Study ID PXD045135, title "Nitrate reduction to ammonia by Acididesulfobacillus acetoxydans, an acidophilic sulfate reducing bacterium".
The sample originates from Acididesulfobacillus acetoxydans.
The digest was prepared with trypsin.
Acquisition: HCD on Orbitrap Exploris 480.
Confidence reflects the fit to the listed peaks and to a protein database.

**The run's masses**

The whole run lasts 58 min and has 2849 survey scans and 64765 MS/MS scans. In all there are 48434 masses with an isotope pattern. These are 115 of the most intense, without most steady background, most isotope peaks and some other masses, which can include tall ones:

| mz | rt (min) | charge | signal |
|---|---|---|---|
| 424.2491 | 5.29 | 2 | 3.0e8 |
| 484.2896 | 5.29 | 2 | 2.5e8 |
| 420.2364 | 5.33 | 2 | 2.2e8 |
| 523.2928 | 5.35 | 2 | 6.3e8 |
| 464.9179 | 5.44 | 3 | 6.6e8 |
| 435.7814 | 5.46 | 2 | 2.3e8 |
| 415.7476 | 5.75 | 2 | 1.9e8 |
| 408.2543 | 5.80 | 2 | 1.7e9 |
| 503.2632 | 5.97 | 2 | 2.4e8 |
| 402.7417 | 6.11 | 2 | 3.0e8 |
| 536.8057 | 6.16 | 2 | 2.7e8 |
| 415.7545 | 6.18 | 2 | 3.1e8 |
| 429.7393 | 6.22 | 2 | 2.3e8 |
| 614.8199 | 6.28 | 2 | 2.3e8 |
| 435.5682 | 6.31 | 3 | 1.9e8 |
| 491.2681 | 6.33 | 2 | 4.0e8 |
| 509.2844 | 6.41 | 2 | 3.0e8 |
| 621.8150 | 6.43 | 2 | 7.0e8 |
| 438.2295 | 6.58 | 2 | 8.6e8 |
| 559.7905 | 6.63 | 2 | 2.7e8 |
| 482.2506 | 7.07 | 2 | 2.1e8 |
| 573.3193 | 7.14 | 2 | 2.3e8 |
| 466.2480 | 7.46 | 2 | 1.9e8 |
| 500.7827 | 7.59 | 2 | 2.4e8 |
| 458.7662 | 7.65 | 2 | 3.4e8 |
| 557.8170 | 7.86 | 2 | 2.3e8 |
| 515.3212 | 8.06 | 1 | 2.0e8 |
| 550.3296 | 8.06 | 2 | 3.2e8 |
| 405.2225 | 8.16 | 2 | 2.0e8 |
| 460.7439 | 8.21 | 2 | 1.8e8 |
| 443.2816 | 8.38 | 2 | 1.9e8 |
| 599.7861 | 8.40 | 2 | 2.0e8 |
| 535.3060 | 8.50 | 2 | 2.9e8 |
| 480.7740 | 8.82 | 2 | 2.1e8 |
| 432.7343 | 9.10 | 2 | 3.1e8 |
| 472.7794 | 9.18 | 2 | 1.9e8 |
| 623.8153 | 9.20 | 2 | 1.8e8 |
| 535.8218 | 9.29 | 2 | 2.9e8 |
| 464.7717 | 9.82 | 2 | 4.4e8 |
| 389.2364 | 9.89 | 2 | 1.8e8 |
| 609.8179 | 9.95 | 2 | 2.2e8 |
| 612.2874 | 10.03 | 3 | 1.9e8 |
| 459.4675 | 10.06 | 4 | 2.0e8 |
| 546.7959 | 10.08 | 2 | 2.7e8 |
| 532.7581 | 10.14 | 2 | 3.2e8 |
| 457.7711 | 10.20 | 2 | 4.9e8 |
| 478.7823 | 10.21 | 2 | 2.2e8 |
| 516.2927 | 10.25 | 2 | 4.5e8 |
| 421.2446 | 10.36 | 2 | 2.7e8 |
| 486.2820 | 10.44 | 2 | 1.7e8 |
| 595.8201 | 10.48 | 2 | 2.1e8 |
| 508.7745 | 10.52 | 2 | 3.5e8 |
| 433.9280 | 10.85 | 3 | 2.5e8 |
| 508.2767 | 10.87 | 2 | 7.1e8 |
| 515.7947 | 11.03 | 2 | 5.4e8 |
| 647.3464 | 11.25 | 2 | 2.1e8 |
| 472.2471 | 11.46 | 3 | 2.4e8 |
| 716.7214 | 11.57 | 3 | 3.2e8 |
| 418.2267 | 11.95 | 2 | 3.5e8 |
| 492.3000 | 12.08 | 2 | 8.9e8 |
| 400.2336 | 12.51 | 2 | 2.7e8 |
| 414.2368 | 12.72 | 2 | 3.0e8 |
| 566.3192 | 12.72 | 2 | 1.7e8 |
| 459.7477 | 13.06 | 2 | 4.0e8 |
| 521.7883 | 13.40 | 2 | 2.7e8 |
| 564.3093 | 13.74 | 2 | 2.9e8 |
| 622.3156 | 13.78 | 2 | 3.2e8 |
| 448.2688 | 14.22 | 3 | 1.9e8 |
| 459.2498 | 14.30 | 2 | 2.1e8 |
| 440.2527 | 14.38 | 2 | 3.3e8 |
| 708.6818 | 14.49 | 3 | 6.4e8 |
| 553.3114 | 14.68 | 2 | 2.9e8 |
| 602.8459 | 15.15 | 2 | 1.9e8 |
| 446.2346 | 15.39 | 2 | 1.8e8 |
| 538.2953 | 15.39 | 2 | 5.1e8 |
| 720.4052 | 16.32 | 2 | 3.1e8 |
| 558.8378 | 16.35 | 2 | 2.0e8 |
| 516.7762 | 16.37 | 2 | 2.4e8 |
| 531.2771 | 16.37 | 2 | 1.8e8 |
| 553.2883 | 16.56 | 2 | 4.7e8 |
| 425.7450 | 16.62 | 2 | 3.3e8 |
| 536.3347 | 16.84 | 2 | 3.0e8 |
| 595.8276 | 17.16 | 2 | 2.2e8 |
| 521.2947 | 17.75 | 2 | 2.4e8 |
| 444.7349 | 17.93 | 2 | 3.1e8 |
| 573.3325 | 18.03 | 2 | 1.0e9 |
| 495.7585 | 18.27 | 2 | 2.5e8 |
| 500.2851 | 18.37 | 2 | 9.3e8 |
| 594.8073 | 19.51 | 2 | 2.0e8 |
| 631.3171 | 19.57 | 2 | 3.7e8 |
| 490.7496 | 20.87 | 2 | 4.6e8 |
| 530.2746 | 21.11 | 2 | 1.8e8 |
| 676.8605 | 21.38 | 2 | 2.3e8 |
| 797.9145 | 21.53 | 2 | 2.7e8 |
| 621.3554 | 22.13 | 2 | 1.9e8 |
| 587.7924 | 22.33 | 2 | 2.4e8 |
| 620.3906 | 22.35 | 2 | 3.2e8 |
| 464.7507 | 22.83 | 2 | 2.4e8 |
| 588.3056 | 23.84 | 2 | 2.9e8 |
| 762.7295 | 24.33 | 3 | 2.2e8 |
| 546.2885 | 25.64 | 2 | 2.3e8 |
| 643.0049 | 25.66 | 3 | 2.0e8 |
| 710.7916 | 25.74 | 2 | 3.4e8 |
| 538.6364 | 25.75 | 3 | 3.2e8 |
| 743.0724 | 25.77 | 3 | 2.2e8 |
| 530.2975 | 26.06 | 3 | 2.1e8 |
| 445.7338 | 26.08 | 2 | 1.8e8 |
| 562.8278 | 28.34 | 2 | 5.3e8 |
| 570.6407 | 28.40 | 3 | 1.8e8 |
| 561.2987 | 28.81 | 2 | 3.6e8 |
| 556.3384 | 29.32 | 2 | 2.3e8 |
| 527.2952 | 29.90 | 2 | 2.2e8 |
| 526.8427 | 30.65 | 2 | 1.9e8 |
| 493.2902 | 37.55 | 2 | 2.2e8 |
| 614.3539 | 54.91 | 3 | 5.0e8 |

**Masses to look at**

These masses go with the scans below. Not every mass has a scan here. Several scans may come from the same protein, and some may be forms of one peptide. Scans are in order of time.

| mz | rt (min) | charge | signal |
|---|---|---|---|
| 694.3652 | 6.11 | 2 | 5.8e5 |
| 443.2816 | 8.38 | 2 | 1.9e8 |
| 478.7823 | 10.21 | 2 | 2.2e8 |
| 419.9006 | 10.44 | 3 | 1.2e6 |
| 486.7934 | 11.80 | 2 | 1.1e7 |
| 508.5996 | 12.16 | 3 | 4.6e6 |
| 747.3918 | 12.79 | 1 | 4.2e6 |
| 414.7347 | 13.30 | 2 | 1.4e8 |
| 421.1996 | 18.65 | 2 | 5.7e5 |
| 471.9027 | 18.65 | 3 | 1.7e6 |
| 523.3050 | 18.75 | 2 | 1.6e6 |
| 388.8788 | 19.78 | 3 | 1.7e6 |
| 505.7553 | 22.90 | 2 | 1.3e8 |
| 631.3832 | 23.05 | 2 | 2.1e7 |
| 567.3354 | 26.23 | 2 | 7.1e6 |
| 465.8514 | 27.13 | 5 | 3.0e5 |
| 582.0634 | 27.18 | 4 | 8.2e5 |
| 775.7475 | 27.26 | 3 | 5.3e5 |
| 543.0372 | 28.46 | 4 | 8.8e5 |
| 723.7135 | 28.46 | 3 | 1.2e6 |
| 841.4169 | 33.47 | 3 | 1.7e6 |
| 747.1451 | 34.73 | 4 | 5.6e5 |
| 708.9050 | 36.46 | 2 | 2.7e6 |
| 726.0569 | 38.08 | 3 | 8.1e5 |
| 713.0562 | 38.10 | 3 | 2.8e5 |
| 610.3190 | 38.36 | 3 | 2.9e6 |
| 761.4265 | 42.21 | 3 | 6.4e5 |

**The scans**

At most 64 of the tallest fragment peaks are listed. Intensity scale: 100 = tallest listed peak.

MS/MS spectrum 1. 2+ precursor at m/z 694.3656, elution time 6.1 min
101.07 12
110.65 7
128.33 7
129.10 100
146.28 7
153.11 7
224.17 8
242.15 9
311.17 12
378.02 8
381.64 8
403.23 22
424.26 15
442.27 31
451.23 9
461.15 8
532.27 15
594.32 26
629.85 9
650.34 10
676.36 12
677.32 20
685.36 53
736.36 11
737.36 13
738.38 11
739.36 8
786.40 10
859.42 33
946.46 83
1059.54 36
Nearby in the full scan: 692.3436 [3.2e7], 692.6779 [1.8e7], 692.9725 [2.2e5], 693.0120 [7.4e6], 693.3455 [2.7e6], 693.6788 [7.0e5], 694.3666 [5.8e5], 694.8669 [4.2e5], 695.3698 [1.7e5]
Ion assignments:
101.07: Imm-Q
129.10: y1-H2O
311.17: b3-H2O
403.23: y4
424.26: b4-H2O
442.27: b4
532.27: y5
594.32: y12^2
629.85: y13^2
685.36: p-H2O^2
859.42: y9
946.46: y10
1059.54: y11
Shortlist:
1. EAKLSGGNVEGAQK | very high
Source protein: Large ribosomal subunit protein uL18 (rplR, A0A8S0XVA5)

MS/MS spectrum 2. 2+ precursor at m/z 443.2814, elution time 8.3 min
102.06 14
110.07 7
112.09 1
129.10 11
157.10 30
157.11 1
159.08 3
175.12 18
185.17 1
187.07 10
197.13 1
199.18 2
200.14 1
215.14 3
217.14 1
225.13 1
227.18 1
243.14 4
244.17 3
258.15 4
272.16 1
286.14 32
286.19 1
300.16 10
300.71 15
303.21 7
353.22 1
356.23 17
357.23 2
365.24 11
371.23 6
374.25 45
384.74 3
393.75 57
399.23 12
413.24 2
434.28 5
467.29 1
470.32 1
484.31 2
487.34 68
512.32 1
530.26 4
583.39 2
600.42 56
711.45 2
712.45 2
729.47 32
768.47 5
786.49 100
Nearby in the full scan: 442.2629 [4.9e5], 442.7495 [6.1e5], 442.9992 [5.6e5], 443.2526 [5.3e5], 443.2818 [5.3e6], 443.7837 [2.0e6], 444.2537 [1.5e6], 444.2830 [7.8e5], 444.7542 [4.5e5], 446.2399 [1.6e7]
Ion assignments:
102.06: Imm-E
112.09: Imm-R-NH3
129.10: a2
157.10: b2
159.08: int GE-CO
175.12: y1
187.07: int GE
199.18: int LI-CO
200.14: int AK
215.14: int EL-CO
225.13: int EL-H2O
227.18: int LI
243.14: int EL
244.17: y4^2
258.15: a3
286.14: b3
286.19: y2-NH3
300.16: int GEL
300.71: y5^2
303.21: y2
356.23: y6-H2O^2
357.23: y3-NH3
365.24: y6^2
371.23: a4
374.25: y3
384.74: y7-H2O^2
393.75: y7^2
399.23: b4
413.24: int GELI
434.28: p-H2O^2
470.32: y4-NH3
487.34: y4
512.32: b5
583.39: y5-NH3
600.42: y5
729.47: y6
768.47: y7-H2O
786.49: y7
Shortlist:
1. VGELIAKR | very high
Source protein: Large ribosomal subunit protein uL18 (rplR, A0A8S0XVA5)

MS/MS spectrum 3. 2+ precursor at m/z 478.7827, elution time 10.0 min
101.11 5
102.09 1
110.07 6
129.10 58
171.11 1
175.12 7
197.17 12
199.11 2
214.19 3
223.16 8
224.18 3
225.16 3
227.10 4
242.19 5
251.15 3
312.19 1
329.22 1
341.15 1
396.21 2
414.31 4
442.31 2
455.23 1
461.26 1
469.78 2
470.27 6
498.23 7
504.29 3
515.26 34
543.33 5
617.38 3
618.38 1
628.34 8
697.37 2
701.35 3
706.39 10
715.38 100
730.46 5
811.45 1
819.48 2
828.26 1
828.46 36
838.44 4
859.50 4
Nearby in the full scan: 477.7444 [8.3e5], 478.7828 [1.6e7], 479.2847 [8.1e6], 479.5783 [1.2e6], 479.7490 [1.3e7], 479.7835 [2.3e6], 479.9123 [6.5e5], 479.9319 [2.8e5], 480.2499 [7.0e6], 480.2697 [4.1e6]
Ion assignments:
101.11: a1
175.12: y1
214.19: a2
224.18: b2-H2O
225.16: b2-NH3
242.19: b2
312.19: b3-NH3
329.22: b3
341.15: int PNE
414.31: a4
442.31: b4
469.78: p-H2O^2
470.27: p-NH3^2
498.23: y4-NH3
515.26: y4
628.34: y5
697.37: y6-H2O
715.38: y6
828.46: y7
Shortlist:
1. KISIPNER | very high
Source protein: Carbon monoxide dehydrogenase (DEACI_1305, A0A8S0WZ83)

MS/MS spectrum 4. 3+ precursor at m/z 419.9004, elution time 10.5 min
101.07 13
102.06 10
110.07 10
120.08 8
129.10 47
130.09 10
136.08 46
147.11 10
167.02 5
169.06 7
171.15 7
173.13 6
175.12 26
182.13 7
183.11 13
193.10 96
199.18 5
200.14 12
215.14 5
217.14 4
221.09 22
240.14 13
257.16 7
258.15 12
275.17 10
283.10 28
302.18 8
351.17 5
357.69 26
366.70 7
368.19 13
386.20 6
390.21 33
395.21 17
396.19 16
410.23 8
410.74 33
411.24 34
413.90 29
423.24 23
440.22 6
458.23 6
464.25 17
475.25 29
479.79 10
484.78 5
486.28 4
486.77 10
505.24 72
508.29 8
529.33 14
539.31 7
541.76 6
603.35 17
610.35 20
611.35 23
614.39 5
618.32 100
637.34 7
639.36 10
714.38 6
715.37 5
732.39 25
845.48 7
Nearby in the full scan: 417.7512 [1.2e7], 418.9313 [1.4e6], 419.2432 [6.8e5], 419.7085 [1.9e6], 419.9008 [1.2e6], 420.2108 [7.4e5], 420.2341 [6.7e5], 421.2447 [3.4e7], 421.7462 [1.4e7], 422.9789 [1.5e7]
Ion assignments:
101.07: a1
102.06: Imm-E
129.10: y1-H2O
130.09: y1-NH3
147.11: y1
169.06: b2-NH3
257.16: y2-H2O
258.15: y2-NH3
275.17: y2
283.10: b3-NH3
302.18: y5^2
357.69: y6-H2O^2
366.70: y6^2
386.20: y3-H2O
395.21: b4-H2O
396.19: b4-NH3
413.90: p-H2O^3
423.24: y7^2
458.23: y4-NH3
475.25: y4
479.79: y8^2
508.29: b5-H2O
603.35: y5
637.34: b6-H2O
714.38: y6-H2O
715.37: y6-NH3
732.39: y6
845.48: y7
Shortlist:
1. QGNLIEKAEQK | very high
Source protein: G5 domain protein (DEACI_0788, A0A8S0VYA3)

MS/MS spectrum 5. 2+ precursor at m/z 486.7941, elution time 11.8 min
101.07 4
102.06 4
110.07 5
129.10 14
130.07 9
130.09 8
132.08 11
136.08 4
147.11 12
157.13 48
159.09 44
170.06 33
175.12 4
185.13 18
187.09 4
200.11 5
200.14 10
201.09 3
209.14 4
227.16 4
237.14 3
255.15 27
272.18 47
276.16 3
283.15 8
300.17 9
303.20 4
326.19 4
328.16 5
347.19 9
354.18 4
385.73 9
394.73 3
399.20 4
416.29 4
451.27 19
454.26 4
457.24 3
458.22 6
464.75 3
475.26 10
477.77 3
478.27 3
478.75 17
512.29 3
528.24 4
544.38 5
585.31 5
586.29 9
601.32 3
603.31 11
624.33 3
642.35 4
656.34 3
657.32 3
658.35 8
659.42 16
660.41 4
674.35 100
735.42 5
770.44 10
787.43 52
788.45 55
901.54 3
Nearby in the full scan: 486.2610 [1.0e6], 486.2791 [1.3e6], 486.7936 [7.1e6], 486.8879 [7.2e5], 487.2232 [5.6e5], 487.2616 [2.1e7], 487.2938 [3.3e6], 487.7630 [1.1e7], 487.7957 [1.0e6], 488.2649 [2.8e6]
Ion assignments:
102.06: Imm-E
129.10: y1-H2O
130.09: y1-NH3
147.11: y1
157.13: a2
185.13: b2
303.20: y3
385.73: y7-H2O^2
394.73: y7^2
416.29: y4
451.27: y8^2
544.38: y5
770.44: y7-H2O
788.45: y7
901.54: y8
Shortlist:
1. ALEDKLGVK | very high
Source protein: Transcription regulator HTH, LysR (DEACI_1906, A0A8S0WFQ0)
Probably co-isolated: WLAQQAEK/2 at m/z 487.26, with y2 276.16, b2 300.17, y3 347.19, y4 475.26, y5 603.31, y6 674.35, y7 787.43

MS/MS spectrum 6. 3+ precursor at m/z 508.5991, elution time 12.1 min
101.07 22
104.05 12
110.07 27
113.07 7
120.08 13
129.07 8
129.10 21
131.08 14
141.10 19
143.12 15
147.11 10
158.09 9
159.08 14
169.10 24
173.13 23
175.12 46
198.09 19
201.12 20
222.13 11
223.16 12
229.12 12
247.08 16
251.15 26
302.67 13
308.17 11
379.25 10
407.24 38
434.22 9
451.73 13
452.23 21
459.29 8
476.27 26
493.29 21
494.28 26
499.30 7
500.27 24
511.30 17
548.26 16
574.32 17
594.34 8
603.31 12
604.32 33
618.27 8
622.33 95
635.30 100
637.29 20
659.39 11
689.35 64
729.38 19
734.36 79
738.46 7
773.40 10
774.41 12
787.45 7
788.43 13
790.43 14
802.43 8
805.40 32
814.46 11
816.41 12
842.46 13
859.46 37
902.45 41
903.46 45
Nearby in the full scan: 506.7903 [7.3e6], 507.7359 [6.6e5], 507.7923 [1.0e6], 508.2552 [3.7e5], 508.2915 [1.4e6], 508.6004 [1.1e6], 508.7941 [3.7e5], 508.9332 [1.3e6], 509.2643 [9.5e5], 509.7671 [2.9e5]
Ion assignments:
101.07: Imm-Q
104.05: Imm-M
110.07: Imm-H
141.10: int PA-CO
158.09: y1-NH3
169.10: int PA
175.12: y1
223.16: a2
251.15: b2
302.67: b6-H2O^2
308.17: b3
379.25: a4
407.24: b4
434.22: y3
451.73: y8^2
476.27: b5-H2O
548.26: y4
594.34: a6
604.32: b6-H2O
618.27: y5-NH3
622.33: b6
635.30: y5
734.36: y6
773.40: b8-NH3
790.43: b8
805.40: y7
902.45: y8
903.46: y8+i
Shortlist:
1. HLGVSQPAVSNQMR | very high
Source protein: Transcription regulator HTH, LysR (DEACI_1906, A0A8S0WFQ0)

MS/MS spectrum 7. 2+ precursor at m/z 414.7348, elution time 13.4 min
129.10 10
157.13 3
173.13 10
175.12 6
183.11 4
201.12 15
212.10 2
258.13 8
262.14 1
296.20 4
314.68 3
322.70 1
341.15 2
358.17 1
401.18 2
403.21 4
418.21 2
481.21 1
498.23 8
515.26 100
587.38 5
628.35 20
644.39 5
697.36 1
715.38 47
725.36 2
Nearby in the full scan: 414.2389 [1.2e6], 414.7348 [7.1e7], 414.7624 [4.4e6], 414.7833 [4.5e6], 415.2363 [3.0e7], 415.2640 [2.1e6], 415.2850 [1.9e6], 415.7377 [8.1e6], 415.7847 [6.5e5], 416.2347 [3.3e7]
Relative to scan 3, this peptide measures about 128.10 Da lighter. Recurring here: scan 3's y1, y4, y5 and y6. Shifted by that mass: scan 3's b3 to 201.12 (b2 here).
Ion assignments:
173.13: a2
175.12: y1
183.11: b2-H2O
201.12: b2
212.10: int PN
258.13: y4^2
296.20: b3-H2O
314.68: y5^2
341.15: int PNE
401.18: y3-NH3
418.21: y3
498.23: y4-NH3
515.26: y4
628.35: y5
697.36: y6-H2O
715.38: y6
Shortlist:
1. ISIPNER | very high
Source protein: Carbon monoxide dehydrogenase (DEACI_1305, A0A8S0WZ83)

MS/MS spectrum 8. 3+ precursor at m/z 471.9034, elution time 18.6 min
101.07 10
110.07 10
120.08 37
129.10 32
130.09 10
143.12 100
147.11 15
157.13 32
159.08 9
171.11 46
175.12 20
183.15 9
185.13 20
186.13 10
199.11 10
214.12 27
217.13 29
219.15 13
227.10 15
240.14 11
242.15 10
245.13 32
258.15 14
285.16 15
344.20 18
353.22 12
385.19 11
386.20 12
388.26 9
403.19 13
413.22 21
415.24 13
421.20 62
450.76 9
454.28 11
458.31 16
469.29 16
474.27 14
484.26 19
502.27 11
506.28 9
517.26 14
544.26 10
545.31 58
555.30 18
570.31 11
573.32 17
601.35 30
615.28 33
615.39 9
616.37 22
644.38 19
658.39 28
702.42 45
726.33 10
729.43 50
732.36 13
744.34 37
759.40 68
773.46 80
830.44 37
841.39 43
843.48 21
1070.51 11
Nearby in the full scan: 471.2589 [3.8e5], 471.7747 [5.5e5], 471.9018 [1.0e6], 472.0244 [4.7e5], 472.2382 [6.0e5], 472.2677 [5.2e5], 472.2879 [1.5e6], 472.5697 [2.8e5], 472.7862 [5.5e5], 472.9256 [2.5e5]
Ion assignments:
110.07: Imm-H
120.08: Imm-F
129.10: y1-H2O
130.09: y1-NH3
147.11: y1
217.13: a2
245.13: b2
258.15: y2-H2O
344.20: b3
413.22: y3
415.24: b4
421.20: y7^2
474.27: a5
484.26: b5-H2O
502.27: b5
544.26: y4
555.30: b6-H2O
615.28: y5
726.33: y6-H2O
744.34: y6
841.39: y7
1070.51: y10
Shortlist:
1. PFVASAPEAMHEK | very high
Source protein: Carbon monoxide dehydrogenase (DEACI_1305, A0A8S0WZ83)

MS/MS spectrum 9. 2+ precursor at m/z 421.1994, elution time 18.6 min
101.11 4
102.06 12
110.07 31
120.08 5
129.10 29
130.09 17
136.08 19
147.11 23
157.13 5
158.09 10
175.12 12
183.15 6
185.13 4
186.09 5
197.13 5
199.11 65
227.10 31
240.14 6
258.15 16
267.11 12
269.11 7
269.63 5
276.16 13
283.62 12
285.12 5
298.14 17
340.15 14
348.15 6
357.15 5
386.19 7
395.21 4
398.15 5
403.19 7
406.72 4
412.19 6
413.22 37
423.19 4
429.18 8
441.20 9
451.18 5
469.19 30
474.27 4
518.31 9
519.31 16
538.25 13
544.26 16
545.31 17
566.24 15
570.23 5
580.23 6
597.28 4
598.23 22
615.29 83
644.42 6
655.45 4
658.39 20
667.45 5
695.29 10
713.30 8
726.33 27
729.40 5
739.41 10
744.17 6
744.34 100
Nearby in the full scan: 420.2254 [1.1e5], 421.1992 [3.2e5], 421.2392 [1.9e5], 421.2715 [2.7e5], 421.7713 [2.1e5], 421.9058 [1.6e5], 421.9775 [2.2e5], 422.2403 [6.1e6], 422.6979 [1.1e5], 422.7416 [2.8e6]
Compared with scan 8, this peptide measures about 572.30 Da lighter. The two peak together, so the shorter may have broken off the longer in the ion source. Recurring here: scan 8's y1, y3, y4, y5 and y6.
Ion assignments:
101.11: Imm-K
102.06: Imm-E
110.07: Imm-H
129.10: y1-H2O
130.09: y1-NH3
147.11: y1
199.11: a2
227.10: b2
258.15: y2-H2O
267.11: int HE
269.11: int MH
276.16: y2
283.62: b5^2
298.14: b3
340.15: int AMH
348.15: b6^2
395.21: y3-H2O
398.15: int MHE
413.22: y3
429.18: b4
469.19: int EAMH
538.25: a5
544.26: y4
566.24: b5
597.28: y5-H2O
615.29: y5
695.29: b6
726.33: y6-H2O
744.34: y6
Shortlist:
1. PEAMHEK | very high
Source protein: Carbon monoxide dehydrogenase (DEACI_1305, A0A8S0WZ83)

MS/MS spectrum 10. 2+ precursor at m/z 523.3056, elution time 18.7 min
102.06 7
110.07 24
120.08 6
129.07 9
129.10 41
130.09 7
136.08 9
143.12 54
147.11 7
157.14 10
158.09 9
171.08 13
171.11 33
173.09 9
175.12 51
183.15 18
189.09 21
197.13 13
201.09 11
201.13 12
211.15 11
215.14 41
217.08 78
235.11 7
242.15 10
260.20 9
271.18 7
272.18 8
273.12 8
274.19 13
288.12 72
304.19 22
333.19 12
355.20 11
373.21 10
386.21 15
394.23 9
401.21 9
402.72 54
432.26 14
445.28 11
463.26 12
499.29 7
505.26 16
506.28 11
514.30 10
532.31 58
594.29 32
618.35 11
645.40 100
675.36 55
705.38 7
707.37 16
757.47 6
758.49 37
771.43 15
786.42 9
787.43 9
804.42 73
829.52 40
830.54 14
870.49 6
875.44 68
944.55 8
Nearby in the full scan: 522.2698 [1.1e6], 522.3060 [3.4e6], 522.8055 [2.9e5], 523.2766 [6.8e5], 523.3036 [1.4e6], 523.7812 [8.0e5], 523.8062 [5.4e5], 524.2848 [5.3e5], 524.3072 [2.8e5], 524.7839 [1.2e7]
Ion assignments:
129.10: y1-H2O
130.09: y1-NH3
147.11: y1
189.09: a2
217.08: b2
260.20: y2
273.12: int SGQ
288.12: b3
373.21: a4
386.21: int LSGQ
401.21: b4
445.28: y4
514.30: p-H2O^2
532.31: y5
645.40: y6
758.49: y7
786.42: b8
829.52: y8
944.55: y9
Shortlist:
1. TDAILSGQLK | high
Source protein: Carbon monoxide dehydrogenase (DEACI_1305, A0A8S0WZ83)

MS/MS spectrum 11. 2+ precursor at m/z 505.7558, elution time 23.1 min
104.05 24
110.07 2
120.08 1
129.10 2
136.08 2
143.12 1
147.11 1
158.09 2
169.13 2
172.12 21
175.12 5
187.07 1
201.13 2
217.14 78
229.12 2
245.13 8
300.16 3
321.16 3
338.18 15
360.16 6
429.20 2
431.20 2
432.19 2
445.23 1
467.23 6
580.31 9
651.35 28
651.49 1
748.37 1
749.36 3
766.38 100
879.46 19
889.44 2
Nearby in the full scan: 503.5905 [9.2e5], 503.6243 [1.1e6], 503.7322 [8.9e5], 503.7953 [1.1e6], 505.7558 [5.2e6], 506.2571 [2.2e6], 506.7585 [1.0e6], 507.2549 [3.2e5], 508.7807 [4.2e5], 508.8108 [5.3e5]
Ion assignments:
104.05: Imm-M
136.08: Imm-Y
158.09: y1-NH3
175.12: y1
187.07: int DA
201.13: int ID-CO
217.14: a2
229.12: int ID
245.13: b2
300.16: int IDA
321.16: y2-NH3
338.18: y2
360.16: b3
429.20: int DALE
431.20: b4
467.23: y3
580.31: y4
651.35: y5
748.37: y6-H2O
749.36: y6-NH3
766.38: y6
879.46: y7
Shortlist:
1. MIDALEYR | very high
Source protein: Carbon monoxide dehydrogenase (DEACI_1305, A0A8S0WZ83)

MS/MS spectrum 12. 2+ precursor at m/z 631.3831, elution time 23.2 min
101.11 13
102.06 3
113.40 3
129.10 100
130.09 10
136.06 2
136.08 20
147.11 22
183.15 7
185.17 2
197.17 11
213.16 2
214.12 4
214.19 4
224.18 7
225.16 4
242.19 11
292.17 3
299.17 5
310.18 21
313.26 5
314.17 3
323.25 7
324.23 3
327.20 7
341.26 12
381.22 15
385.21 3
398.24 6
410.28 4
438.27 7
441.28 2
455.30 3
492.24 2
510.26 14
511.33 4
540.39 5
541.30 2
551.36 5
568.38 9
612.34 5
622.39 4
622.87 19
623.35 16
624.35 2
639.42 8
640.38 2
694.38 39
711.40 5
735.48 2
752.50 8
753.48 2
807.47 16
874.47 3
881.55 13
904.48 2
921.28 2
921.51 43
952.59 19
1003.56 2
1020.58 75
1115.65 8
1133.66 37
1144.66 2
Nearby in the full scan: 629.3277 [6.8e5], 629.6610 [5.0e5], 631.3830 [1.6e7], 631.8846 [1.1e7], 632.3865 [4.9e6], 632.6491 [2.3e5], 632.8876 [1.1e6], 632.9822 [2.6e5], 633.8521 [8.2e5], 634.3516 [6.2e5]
Ion assignments:
101.11: a1
102.06: Imm-E
129.10: y1-H2O
130.09: y1-NH3
136.08: Imm-Y
147.11: y1
185.17: int LV-CO
213.16: int LV
214.12: int VN
214.19: a2
224.18: b2-H2O
225.16: b2-NH3
242.19: b2
292.17: y2-H2O
299.17: int NIA
310.18: y2
313.26: a3
314.17: int AIE
323.25: b3-H2O
324.23: b3-NH3
327.20: int LVN
341.26: b3
381.22: y3
385.21: int AIEA
398.24: int VNIA
438.27: b4-NH3
441.28: b8^2
455.30: b4
492.24: y4-H2O
510.26: y4
540.39: a5
551.36: b5-NH3
568.38: b5
622.87: p-NH3^2
639.42: b6
694.38: y6
735.48: b7-NH3
752.50: b7
807.47: y7
881.55: b8
904.48: y8-NH3
921.51: y8
952.59: b9
1020.58: y9
1115.65: b10
1133.66: y10
Shortlist:
1. KLVNIAIEAYK | very high
Source protein: Carbon monoxide dehydrogenase (DEACI_1305, A0A8S0WZ83)

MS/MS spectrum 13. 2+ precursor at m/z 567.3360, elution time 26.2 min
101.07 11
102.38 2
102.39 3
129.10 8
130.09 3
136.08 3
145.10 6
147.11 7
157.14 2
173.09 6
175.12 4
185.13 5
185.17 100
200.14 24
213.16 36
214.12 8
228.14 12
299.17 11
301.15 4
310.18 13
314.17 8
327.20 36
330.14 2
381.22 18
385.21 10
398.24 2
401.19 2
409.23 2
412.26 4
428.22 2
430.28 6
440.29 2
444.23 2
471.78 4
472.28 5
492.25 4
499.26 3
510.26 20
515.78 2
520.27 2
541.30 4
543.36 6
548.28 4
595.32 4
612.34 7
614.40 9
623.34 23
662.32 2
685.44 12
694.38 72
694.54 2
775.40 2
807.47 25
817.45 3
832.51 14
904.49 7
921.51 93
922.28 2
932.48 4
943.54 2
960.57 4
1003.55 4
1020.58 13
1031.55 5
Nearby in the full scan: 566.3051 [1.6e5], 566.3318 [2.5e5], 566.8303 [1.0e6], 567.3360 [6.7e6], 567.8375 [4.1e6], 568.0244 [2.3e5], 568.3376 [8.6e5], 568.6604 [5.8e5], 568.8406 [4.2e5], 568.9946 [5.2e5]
Relative to scan 12, the neutral mass is about 128.09 Da lighter. Recurring here: scan 12's y1, y2, y3, y4, y6, y7, y8 and y9. Moved by the same mass: scan 12's b3 to 213.16 (b2 here), b4 to 327.20 (b3 here), b5 to 440.29 (b4 here).
Ion assignments:
129.10: y1-H2O
130.09: y1-NH3
136.08: Imm-Y
147.11: y1
157.14: int IA-CO
185.13: int IA
185.17: a2
200.14: int NI-CO
213.16: b2
214.12: int VN
228.14: int NI
299.17: int NIA
310.18: y2
314.17: int AIE
327.20: b3
381.22: y3
385.21: int AIEA
398.24: int VNIA
412.26: int NIAI
440.29: b4
492.25: y4-H2O
510.26: y4
623.34: y5
694.38: y6
807.47: y7
904.49: y8-NH3
921.51: y8
1003.55: y9-NH3
1020.58: y9
Shortlist:
1. LVNIAIEAYK | very high
Source protein: Carbon monoxide dehydrogenase (DEACI_1305, A0A8S0WZ83)

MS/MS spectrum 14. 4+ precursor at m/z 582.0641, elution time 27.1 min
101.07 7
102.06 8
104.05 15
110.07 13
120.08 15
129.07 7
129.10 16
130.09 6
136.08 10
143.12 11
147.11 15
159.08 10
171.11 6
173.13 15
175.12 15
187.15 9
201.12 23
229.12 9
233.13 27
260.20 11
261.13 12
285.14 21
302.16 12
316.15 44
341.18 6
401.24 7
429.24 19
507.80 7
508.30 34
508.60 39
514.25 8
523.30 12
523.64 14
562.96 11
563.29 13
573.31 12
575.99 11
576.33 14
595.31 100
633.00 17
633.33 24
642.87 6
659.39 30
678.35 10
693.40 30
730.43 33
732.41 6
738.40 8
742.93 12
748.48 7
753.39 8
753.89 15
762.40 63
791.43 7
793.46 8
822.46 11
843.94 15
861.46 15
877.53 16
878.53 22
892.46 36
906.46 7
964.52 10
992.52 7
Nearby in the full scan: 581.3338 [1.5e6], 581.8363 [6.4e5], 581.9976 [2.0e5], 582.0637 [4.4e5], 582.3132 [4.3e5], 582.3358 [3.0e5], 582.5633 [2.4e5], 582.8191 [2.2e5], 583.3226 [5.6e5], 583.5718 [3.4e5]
Ion assignments:
102.06: Imm-E
104.05: Imm-M
110.07: Imm-H
136.08: Imm-Y
173.13: a2
175.12: y1
201.12: b2
229.12: int DL
233.13: int PY-CO
261.13: int PY
316.15: b3
401.24: a4
429.24: b4
508.60: y13^3
562.96: y14^3
563.29: y14^3+i
595.31: y15^3
633.00: y16^3
633.33: y16^3+i
753.39: y13-H2O^2
753.89: y13-NH3^2
762.40: y13^2
843.94: y14^2
892.46: y15^2
Shortlist:
1. LSDLLPYPMIVREEGSGHRR | high
Source protein: Transcription regulator HTH, LysR (DEACI_1906, A0A8S0WFQ0)
Probably co-isolated: GIMMAGGGSLLR/2 at m/z 581.81, with b2 171.11, b3 302.16, y7 659.39, y8 730.43, y9 861.46

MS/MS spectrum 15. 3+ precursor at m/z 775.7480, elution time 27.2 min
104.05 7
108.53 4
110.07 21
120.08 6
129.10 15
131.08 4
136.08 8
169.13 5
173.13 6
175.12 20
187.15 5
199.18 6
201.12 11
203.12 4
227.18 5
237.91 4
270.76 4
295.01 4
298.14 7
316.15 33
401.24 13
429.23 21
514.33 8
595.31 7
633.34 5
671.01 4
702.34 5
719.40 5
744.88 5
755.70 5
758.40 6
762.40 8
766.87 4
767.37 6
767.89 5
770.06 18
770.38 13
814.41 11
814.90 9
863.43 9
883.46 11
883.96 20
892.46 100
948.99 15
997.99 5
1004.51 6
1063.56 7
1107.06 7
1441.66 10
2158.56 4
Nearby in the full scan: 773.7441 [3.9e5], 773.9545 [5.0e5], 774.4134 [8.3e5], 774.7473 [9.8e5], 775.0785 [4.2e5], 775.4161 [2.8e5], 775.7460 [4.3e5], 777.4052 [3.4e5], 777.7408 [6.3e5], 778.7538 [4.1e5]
The same neutral mass as scan 14, at another charge and at about the same time. Shared peaks include scan 14's b2, b3, b4, y1, y13^2 and y15^2.
Ion assignments:
104.05: Imm-M
110.07: Imm-H
136.08: Imm-Y
173.13: a2
175.12: y1
201.12: b2
298.14: b3-H2O
316.15: b3
401.24: a4
429.23: b4
595.31: y5-NH3
762.40: y13^2
770.06: p-NH3^3
883.46: y15-H2O^2
883.96: y15-NH3^2
892.46: y15^2
948.99: y16^2
997.99: b18^2
Shortlist:
1. LSDLLPYPMIVREEGSGHRR | high
Source protein: Transcription regulator HTH, LysR (DEACI_1906, A0A8S0WFQ0)

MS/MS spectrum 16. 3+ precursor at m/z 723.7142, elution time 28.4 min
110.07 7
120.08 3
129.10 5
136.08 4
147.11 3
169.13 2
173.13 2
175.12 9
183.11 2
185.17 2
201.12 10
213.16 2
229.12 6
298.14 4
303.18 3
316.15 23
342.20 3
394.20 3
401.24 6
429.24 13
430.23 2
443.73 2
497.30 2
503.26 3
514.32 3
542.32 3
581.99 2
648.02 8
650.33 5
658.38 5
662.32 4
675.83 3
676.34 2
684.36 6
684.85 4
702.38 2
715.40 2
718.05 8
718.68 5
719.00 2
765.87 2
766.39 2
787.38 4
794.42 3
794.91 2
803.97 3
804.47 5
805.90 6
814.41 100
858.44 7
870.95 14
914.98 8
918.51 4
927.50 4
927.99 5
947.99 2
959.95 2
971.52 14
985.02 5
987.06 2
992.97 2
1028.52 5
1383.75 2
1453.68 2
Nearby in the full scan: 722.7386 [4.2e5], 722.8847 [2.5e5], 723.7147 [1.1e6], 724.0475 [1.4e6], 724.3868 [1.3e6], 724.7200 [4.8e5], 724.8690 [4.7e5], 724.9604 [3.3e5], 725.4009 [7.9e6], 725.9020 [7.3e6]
Relative to scan 15, the neutral mass is about 156.10 Da lighter. The peaks in common include scan 15's b2, b3, b4 and y1. Shifted by that mass, divided by the ion's charge: scan 15's y13^2 to 684.36 (y12^2 here), y15^2 to 814.41 (y14^2 here), y16^2 to 870.95 (y15^2 here).
Ion assignments:
110.07: Imm-H
136.08: Imm-Y
173.13: a2
175.12: y1
183.11: b2-H2O
185.17: int IV-CO
201.12: b2
213.16: int IV
298.14: b3-H2O
316.15: b3
401.24: a4
429.24: b4
514.32: a5
542.32: b5
675.83: y12-NH3^2
684.36: y12^2
718.05: p-NH3^3
765.87: y13^2
805.90: y14-NH3^2
814.41: y14^2
870.95: y15^2
927.50: y16^2
985.02: y17^2
1028.52: y18^2
Shortlist:
1. LSDLLPYPMIVREEGSGHR | high
Source protein: Transcription regulator HTH, LysR (DEACI_1906, A0A8S0WFQ0)
Probably co-isolated: EVLIQTRPEAFVHFAEQR/3 at m/z 724.05, with b2 229.12, y2 303.18, b3 342.20, y4 503.26, y5 650.33, y6 787.38

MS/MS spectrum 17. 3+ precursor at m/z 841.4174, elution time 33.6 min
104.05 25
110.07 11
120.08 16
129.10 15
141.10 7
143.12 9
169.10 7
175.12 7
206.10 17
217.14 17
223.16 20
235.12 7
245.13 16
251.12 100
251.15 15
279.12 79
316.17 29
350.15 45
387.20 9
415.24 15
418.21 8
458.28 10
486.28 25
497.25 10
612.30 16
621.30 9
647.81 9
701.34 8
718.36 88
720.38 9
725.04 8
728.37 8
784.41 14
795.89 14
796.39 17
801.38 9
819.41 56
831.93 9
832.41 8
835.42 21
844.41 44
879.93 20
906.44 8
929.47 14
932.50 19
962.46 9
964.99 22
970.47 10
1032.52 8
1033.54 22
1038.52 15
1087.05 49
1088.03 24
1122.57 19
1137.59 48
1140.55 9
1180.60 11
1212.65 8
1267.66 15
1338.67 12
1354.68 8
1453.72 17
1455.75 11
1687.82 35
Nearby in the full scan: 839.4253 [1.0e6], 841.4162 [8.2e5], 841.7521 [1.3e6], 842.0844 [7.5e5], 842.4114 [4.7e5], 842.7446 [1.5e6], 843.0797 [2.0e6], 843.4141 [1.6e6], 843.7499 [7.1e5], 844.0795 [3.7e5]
Ion assignments:
104.05: Imm-M
110.07: Imm-H
120.08: Imm-F
129.10: y1-H2O
141.10: int AP-CO
169.10: int AP
217.14: int PF-CO
235.12: int PH
245.13: int PF
251.12: a2
279.12: b2
316.17: int FAP
350.15: b3
415.24: int PFAV
486.28: int PFAVA
621.30: y5
701.34: y6-NH3
718.36: y6
795.89: b15^2
796.39: b15^2+i
819.41: y7
835.42: b8
844.41: y15^2
879.93: y16^2
929.47: y17^2
932.50: y8
964.99: y18^2
1033.54: y9
1038.52: y19^2
1087.05: y20^2
1122.57: y21^2
1180.60: y10
1338.67: y12
1453.72: y13
1687.82: y15
Shortlist:
1. MFAPFAVAPHDASFTITPQNTMK | very high
Source protein: G5 domain protein (DEACI_0788, A0A8S0VYA3)

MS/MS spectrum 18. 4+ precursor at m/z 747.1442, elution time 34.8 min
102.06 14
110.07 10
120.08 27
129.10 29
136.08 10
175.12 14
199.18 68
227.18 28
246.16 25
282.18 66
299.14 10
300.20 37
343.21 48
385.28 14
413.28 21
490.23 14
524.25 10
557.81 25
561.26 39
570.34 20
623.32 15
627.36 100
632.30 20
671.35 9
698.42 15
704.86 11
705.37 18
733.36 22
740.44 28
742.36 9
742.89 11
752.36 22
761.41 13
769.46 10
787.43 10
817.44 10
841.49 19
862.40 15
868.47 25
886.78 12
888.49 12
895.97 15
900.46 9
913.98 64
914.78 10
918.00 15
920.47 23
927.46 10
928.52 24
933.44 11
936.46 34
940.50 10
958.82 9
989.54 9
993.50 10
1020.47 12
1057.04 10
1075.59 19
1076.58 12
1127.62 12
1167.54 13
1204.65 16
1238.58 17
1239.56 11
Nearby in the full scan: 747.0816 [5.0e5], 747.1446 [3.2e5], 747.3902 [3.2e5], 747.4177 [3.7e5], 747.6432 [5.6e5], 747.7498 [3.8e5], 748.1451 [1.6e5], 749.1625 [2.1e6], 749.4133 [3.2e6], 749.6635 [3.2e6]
Ion assignments:
102.06: Imm-E
110.07: Imm-H
120.08: Imm-F
175.12: y1
199.18: a2
227.18: b2
246.16: y2
490.23: y4
561.26: y5
632.30: y6
733.36: y7
742.89: p-NH3^4
862.40: y8
886.78: y25^3
920.47: y26^3
927.46: y18-H2O^2
933.44: y9
936.46: y18^2
1020.47: y10
1057.04: y20^2
1167.54: y11
1204.65: b23-NH3^2
1238.58: y12
Shortlist:
1. IITTEAIMKIPSAQHLAFSAETAAEDAR | very high
Source protein: Carbon monoxide dehydrogenase (DEACI_1305, A0A8S0WZ83)
Probably co-isolated: VSILPGGSPQVEFSTIGNIPAR/3 at m/z 747.08, with b3 300.20, y3 343.21, b4 413.28, y5 570.34, y6 627.36, y7 740.44, y8 841.49, y9 928.52, y10 1075.59

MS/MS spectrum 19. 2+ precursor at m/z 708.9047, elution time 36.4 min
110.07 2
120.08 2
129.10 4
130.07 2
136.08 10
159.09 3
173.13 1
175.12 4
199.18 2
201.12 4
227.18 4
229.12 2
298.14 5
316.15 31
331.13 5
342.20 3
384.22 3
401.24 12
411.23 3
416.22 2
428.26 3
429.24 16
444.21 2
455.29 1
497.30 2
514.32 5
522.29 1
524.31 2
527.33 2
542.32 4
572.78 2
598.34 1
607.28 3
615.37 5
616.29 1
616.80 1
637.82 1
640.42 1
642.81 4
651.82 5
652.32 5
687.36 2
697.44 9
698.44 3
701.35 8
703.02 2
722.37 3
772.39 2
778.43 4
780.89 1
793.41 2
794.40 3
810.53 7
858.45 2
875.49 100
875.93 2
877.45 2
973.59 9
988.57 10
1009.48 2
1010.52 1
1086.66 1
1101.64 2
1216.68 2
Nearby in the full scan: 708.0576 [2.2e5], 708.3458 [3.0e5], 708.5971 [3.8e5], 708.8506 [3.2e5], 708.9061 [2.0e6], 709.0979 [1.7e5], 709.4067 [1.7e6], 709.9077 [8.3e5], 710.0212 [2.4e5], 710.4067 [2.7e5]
Against scan 16, this peptide measures about 752.33 Da lighter. The peaks in common include scan 16's b2, b3, b4, b5 and y1.
Ion assignments:
136.08: Imm-Y
173.13: a2
175.12: y1
199.18: int LL-CO
201.12: b2
227.18: int LL
229.12: int DL
298.14: b3-H2O
316.15: b3
401.24: a4
411.23: b4-H2O
429.24: b4
514.32: a5
524.31: b5-H2O
542.32: b5
598.34: y5-NH3
615.37: y5
778.43: y6
858.45: y7-NH3
875.49: y7
988.57: y8
1101.64: y9
1216.68: y10
Shortlist:
1. LSDLLPYPMIVR | very high
Source protein: Transcription regulator HTH, LysR (DEACI_1906, A0A8S0WFQ0)
Probably co-isolated: TGGDIYIGIVGPVR/2 at m/z 708.90, with b4 331.13, y4 428.26, b5 444.21, y5 527.33, y6 640.42, y7 697.44, y8 810.53, y9 973.59

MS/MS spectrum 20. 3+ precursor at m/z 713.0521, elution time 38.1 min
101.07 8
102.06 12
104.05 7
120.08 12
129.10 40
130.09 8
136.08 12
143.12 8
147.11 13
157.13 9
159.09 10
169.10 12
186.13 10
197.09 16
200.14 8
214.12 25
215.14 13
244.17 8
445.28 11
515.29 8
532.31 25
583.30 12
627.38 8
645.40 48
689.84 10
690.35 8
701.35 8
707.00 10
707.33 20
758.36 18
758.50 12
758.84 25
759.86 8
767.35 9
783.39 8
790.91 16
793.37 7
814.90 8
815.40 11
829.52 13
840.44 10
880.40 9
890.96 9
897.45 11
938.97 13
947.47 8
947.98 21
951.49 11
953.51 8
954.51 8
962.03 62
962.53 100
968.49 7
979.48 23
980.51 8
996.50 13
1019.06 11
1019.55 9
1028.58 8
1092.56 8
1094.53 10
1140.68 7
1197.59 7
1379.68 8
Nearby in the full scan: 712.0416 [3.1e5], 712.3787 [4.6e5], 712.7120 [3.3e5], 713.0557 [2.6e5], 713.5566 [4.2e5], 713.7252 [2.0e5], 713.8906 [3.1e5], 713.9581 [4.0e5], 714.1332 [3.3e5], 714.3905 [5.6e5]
Ion assignments: no ion series assigned
Shortlist: no reliable match

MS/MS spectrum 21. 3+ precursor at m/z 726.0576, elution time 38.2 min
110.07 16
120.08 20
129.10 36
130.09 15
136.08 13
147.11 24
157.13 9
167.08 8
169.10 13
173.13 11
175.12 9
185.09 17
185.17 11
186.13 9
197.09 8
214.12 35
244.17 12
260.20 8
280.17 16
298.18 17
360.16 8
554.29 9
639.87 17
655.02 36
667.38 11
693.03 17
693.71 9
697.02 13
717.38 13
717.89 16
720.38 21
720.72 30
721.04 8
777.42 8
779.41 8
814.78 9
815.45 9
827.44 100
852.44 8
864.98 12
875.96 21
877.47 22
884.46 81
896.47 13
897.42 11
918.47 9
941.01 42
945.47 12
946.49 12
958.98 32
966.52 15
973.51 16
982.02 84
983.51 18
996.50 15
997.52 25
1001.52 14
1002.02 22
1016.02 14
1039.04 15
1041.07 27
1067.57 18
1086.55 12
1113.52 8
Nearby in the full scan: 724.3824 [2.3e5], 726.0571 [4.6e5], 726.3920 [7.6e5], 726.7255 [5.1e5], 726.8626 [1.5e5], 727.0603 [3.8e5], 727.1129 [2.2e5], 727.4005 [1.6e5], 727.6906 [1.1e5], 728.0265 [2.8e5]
Ion assignments: no ion series assigned
Shortlist: none found

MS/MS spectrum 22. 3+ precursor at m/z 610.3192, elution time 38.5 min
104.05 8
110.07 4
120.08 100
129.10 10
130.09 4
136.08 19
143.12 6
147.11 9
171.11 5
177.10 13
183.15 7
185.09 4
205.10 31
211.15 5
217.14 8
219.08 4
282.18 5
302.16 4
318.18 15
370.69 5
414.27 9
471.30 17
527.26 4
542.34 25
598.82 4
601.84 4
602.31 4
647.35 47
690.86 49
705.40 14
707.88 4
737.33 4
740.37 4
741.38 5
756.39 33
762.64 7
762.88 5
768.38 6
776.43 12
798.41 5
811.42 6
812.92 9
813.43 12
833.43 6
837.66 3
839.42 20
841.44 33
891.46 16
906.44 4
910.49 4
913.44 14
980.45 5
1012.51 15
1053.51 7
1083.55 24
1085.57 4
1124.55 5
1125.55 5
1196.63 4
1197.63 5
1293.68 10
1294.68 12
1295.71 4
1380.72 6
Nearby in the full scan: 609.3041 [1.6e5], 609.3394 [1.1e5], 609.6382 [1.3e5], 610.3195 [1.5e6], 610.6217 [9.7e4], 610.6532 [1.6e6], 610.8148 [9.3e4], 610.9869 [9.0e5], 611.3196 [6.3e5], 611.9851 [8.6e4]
Ion assignments:
104.05: Imm-M
120.08: Imm-F
129.10: y1-H2O
130.09: y1-NH3
136.08: Imm-Y
143.12: int GL-CO
147.11: y1
171.11: int GL
177.10: a2
183.15: int PL-CO
185.09: int SP
205.10: b2
211.15: int PL
219.08: int MS
282.18: int PLA
302.16: int GLM
318.18: b3
414.27: y4
471.30: y5
542.34: y6
598.82: y12^2
647.35: y13^2
690.86: y14^2
705.40: y7
756.39: y15^2
776.43: y8
812.92: y16^2
813.43: y16^2+i
841.44: y17^2
913.44: y9
1012.51: y10
1053.51: b10
1083.55: y11
1124.55: b11
1125.55: b11+i
1196.63: y12
1197.63: y12+i
1293.68: y13
1294.68: y13+i
1380.72: y14
Shortlist:
1. FGLMSPLAVDAYAGPGLK and a sodium ion in place of a proton (+21.982 Da), position not fixed by the fragments | high
Source protein: Carbon monoxide dehydrogenase (DEACI_1305, A0A8S0WZ83)

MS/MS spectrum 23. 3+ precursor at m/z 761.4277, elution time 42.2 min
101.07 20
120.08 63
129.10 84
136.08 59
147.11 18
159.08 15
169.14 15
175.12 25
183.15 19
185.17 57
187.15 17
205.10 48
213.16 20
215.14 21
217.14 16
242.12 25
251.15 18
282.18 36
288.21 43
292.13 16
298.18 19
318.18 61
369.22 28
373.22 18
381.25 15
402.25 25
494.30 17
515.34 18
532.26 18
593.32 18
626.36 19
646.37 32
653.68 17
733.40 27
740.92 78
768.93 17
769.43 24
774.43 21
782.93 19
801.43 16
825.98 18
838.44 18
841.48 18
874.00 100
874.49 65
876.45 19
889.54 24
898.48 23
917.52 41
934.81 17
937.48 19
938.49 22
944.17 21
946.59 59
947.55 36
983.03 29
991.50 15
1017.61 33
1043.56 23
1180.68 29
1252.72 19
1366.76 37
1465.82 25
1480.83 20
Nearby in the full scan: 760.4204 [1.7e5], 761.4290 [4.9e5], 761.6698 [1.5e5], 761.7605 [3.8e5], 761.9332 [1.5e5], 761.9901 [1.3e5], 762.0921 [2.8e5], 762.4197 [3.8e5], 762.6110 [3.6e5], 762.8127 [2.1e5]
Compared with scan 22, the neutral mass is about 453.33 Da heavier. Shared peaks include that scan's b2, b3 and y1. Shifted by that mass, divided by the ion's charge: that scan's y9 to 1366.76 (y13 here), y10 to 1465.82 (y14 here), y13^2 to 874.00 (y17^2 here), y14^2 to 917.52 (y18^2 here), y15^2 to 983.03 (y19^2 here).
Ion assignments:
120.08: Imm-F
129.10: y1-H2O
136.08: Imm-Y
147.11: y1
205.10: b2
282.18: int PLA
292.13: int YAG
298.18: int SPL
318.18: b3
369.22: int SPLA
381.25: int PLAV
494.30: y4
626.36: y12^2
733.40: y14^2
768.93: y15^2
769.43: y15^2+i
874.00: y17^2
889.54: y8
898.48: b9-H2O
917.52: y18^2
938.49: b19^2
946.59: y9
983.03: y19^2
1017.61: y10
1180.68: y11
1366.76: y13
1465.82: y14
Shortlist:
1. FGLMSPLAVDAYAGPGLKSFLK | high
Source protein: Carbon monoxide dehydrogenase (DEACI_1305, A0A8S0WZ83)

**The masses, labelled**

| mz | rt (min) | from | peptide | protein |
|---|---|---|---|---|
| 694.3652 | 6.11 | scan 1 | EAKLSGGNVEGAQK | rplR |
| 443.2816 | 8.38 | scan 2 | VGELIAKR | rplR |
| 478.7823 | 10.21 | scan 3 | KISIPNER | Carbon monoxide dehydrogenase (A0A8S0WZ83) |
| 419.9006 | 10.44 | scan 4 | QGNLIEKAEQK | G5 domain protein (A0A8S0VYA3) |
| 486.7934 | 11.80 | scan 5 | ALEDKLGVK | Transcription regulator HTH, LysR (A0A8S0WFQ0) |
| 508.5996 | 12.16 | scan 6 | HLGVSQPAVSNQMR | Transcription regulator HTH, LysR (A0A8S0WFQ0) |
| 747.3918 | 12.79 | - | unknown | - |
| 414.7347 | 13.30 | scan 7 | ISIPNER | Carbon monoxide dehydrogenase (A0A8S0WZ83) |
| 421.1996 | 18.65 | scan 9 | PEAMHEK | Carbon monoxide dehydrogenase (A0A8S0WZ83) |
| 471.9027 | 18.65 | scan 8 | PFVASAPEAMHEK | Carbon monoxide dehydrogenase (A0A8S0WZ83) |
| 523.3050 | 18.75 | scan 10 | TDAILSGQLK | Carbon monoxide dehydrogenase (A0A8S0WZ83) |
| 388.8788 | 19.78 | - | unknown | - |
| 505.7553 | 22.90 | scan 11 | MIDALEYR | Carbon monoxide dehydrogenase (A0A8S0WZ83) |
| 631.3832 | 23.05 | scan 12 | KLVNIAIEAYK | Carbon monoxide dehydrogenase (A0A8S0WZ83) |
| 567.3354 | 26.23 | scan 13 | LVNIAIEAYK | Carbon monoxide dehydrogenase (A0A8S0WZ83) |
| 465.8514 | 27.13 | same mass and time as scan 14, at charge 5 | LSDLLPYPMIVREEGSGHRR | Transcription regulator HTH, LysR (A0A8S0WFQ0) |
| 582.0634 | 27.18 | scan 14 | LSDLLPYPMIVREEGSGHRR | Transcription regulator HTH, LysR (A0A8S0WFQ0) |
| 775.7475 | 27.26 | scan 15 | LSDLLPYPMIVREEGSGHRR | Transcription regulator HTH, LysR (A0A8S0WFQ0) |
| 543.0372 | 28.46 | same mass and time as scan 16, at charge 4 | LSDLLPYPMIVREEGSGHR | Transcription regulator HTH, LysR (A0A8S0WFQ0) |
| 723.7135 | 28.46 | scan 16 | LSDLLPYPMIVREEGSGHR | Transcription regulator HTH, LysR (A0A8S0WFQ0) |
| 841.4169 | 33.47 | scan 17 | MFAPFAVAPHDASFTITPQNTMK | G5 domain protein (A0A8S0VYA3) |
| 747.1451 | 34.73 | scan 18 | IITTEAIMKIPSAQHLAFSAETAAEDAR | Carbon monoxide dehydrogenase (A0A8S0WZ83) |
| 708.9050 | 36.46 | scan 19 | LSDLLPYPMIVR | Transcription regulator HTH, LysR (A0A8S0WFQ0) |
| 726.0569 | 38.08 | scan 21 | unknown | - |
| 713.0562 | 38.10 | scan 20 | unknown | - |
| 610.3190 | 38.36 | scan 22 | FGLMSPLAVDAYAGPGLK + a sodium ion in place of a proton (+21.982 Da) (site open) | Carbon monoxide dehydrogenase (A0A8S0WZ83) |
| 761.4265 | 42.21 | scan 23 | FGLMSPLAVDAYAGPGLKSFLK | Carbon monoxide dehydrogenase (A0A8S0WZ83) |

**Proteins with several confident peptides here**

- Scans 1 and 2: 2 peptides of Large ribosomal subunit protein uL18 (rplR, A0A8S0XVA5). These scans cover residues 65-86 of its 122 residues.
- Scans 3, 7, 8, 9, 10, 11, 12, 13, 18, 22 and 23: 11 peptides of Carbon monoxide dehydrogenase (DEACI_1305, A0A8S0WZ83). These scans cover residues 370-408, 414-421, 450-459, 505-526, 573-585 and 643-650 of its 672 residues.
- Scans 4 and 17: 2 peptides of G5 domain protein (DEACI_0788, A0A8S0VYA3). These scans cover residues 159-169 and 196-218 of its 502 residues.
- Scans 5, 6, 14, 15, 16 and 19: 5 peptides of Transcription regulator HTH, LysR (DEACI_1906, A0A8S0WFQ0). These scans cover residues 23-45 and 182-201 of its 311 residues.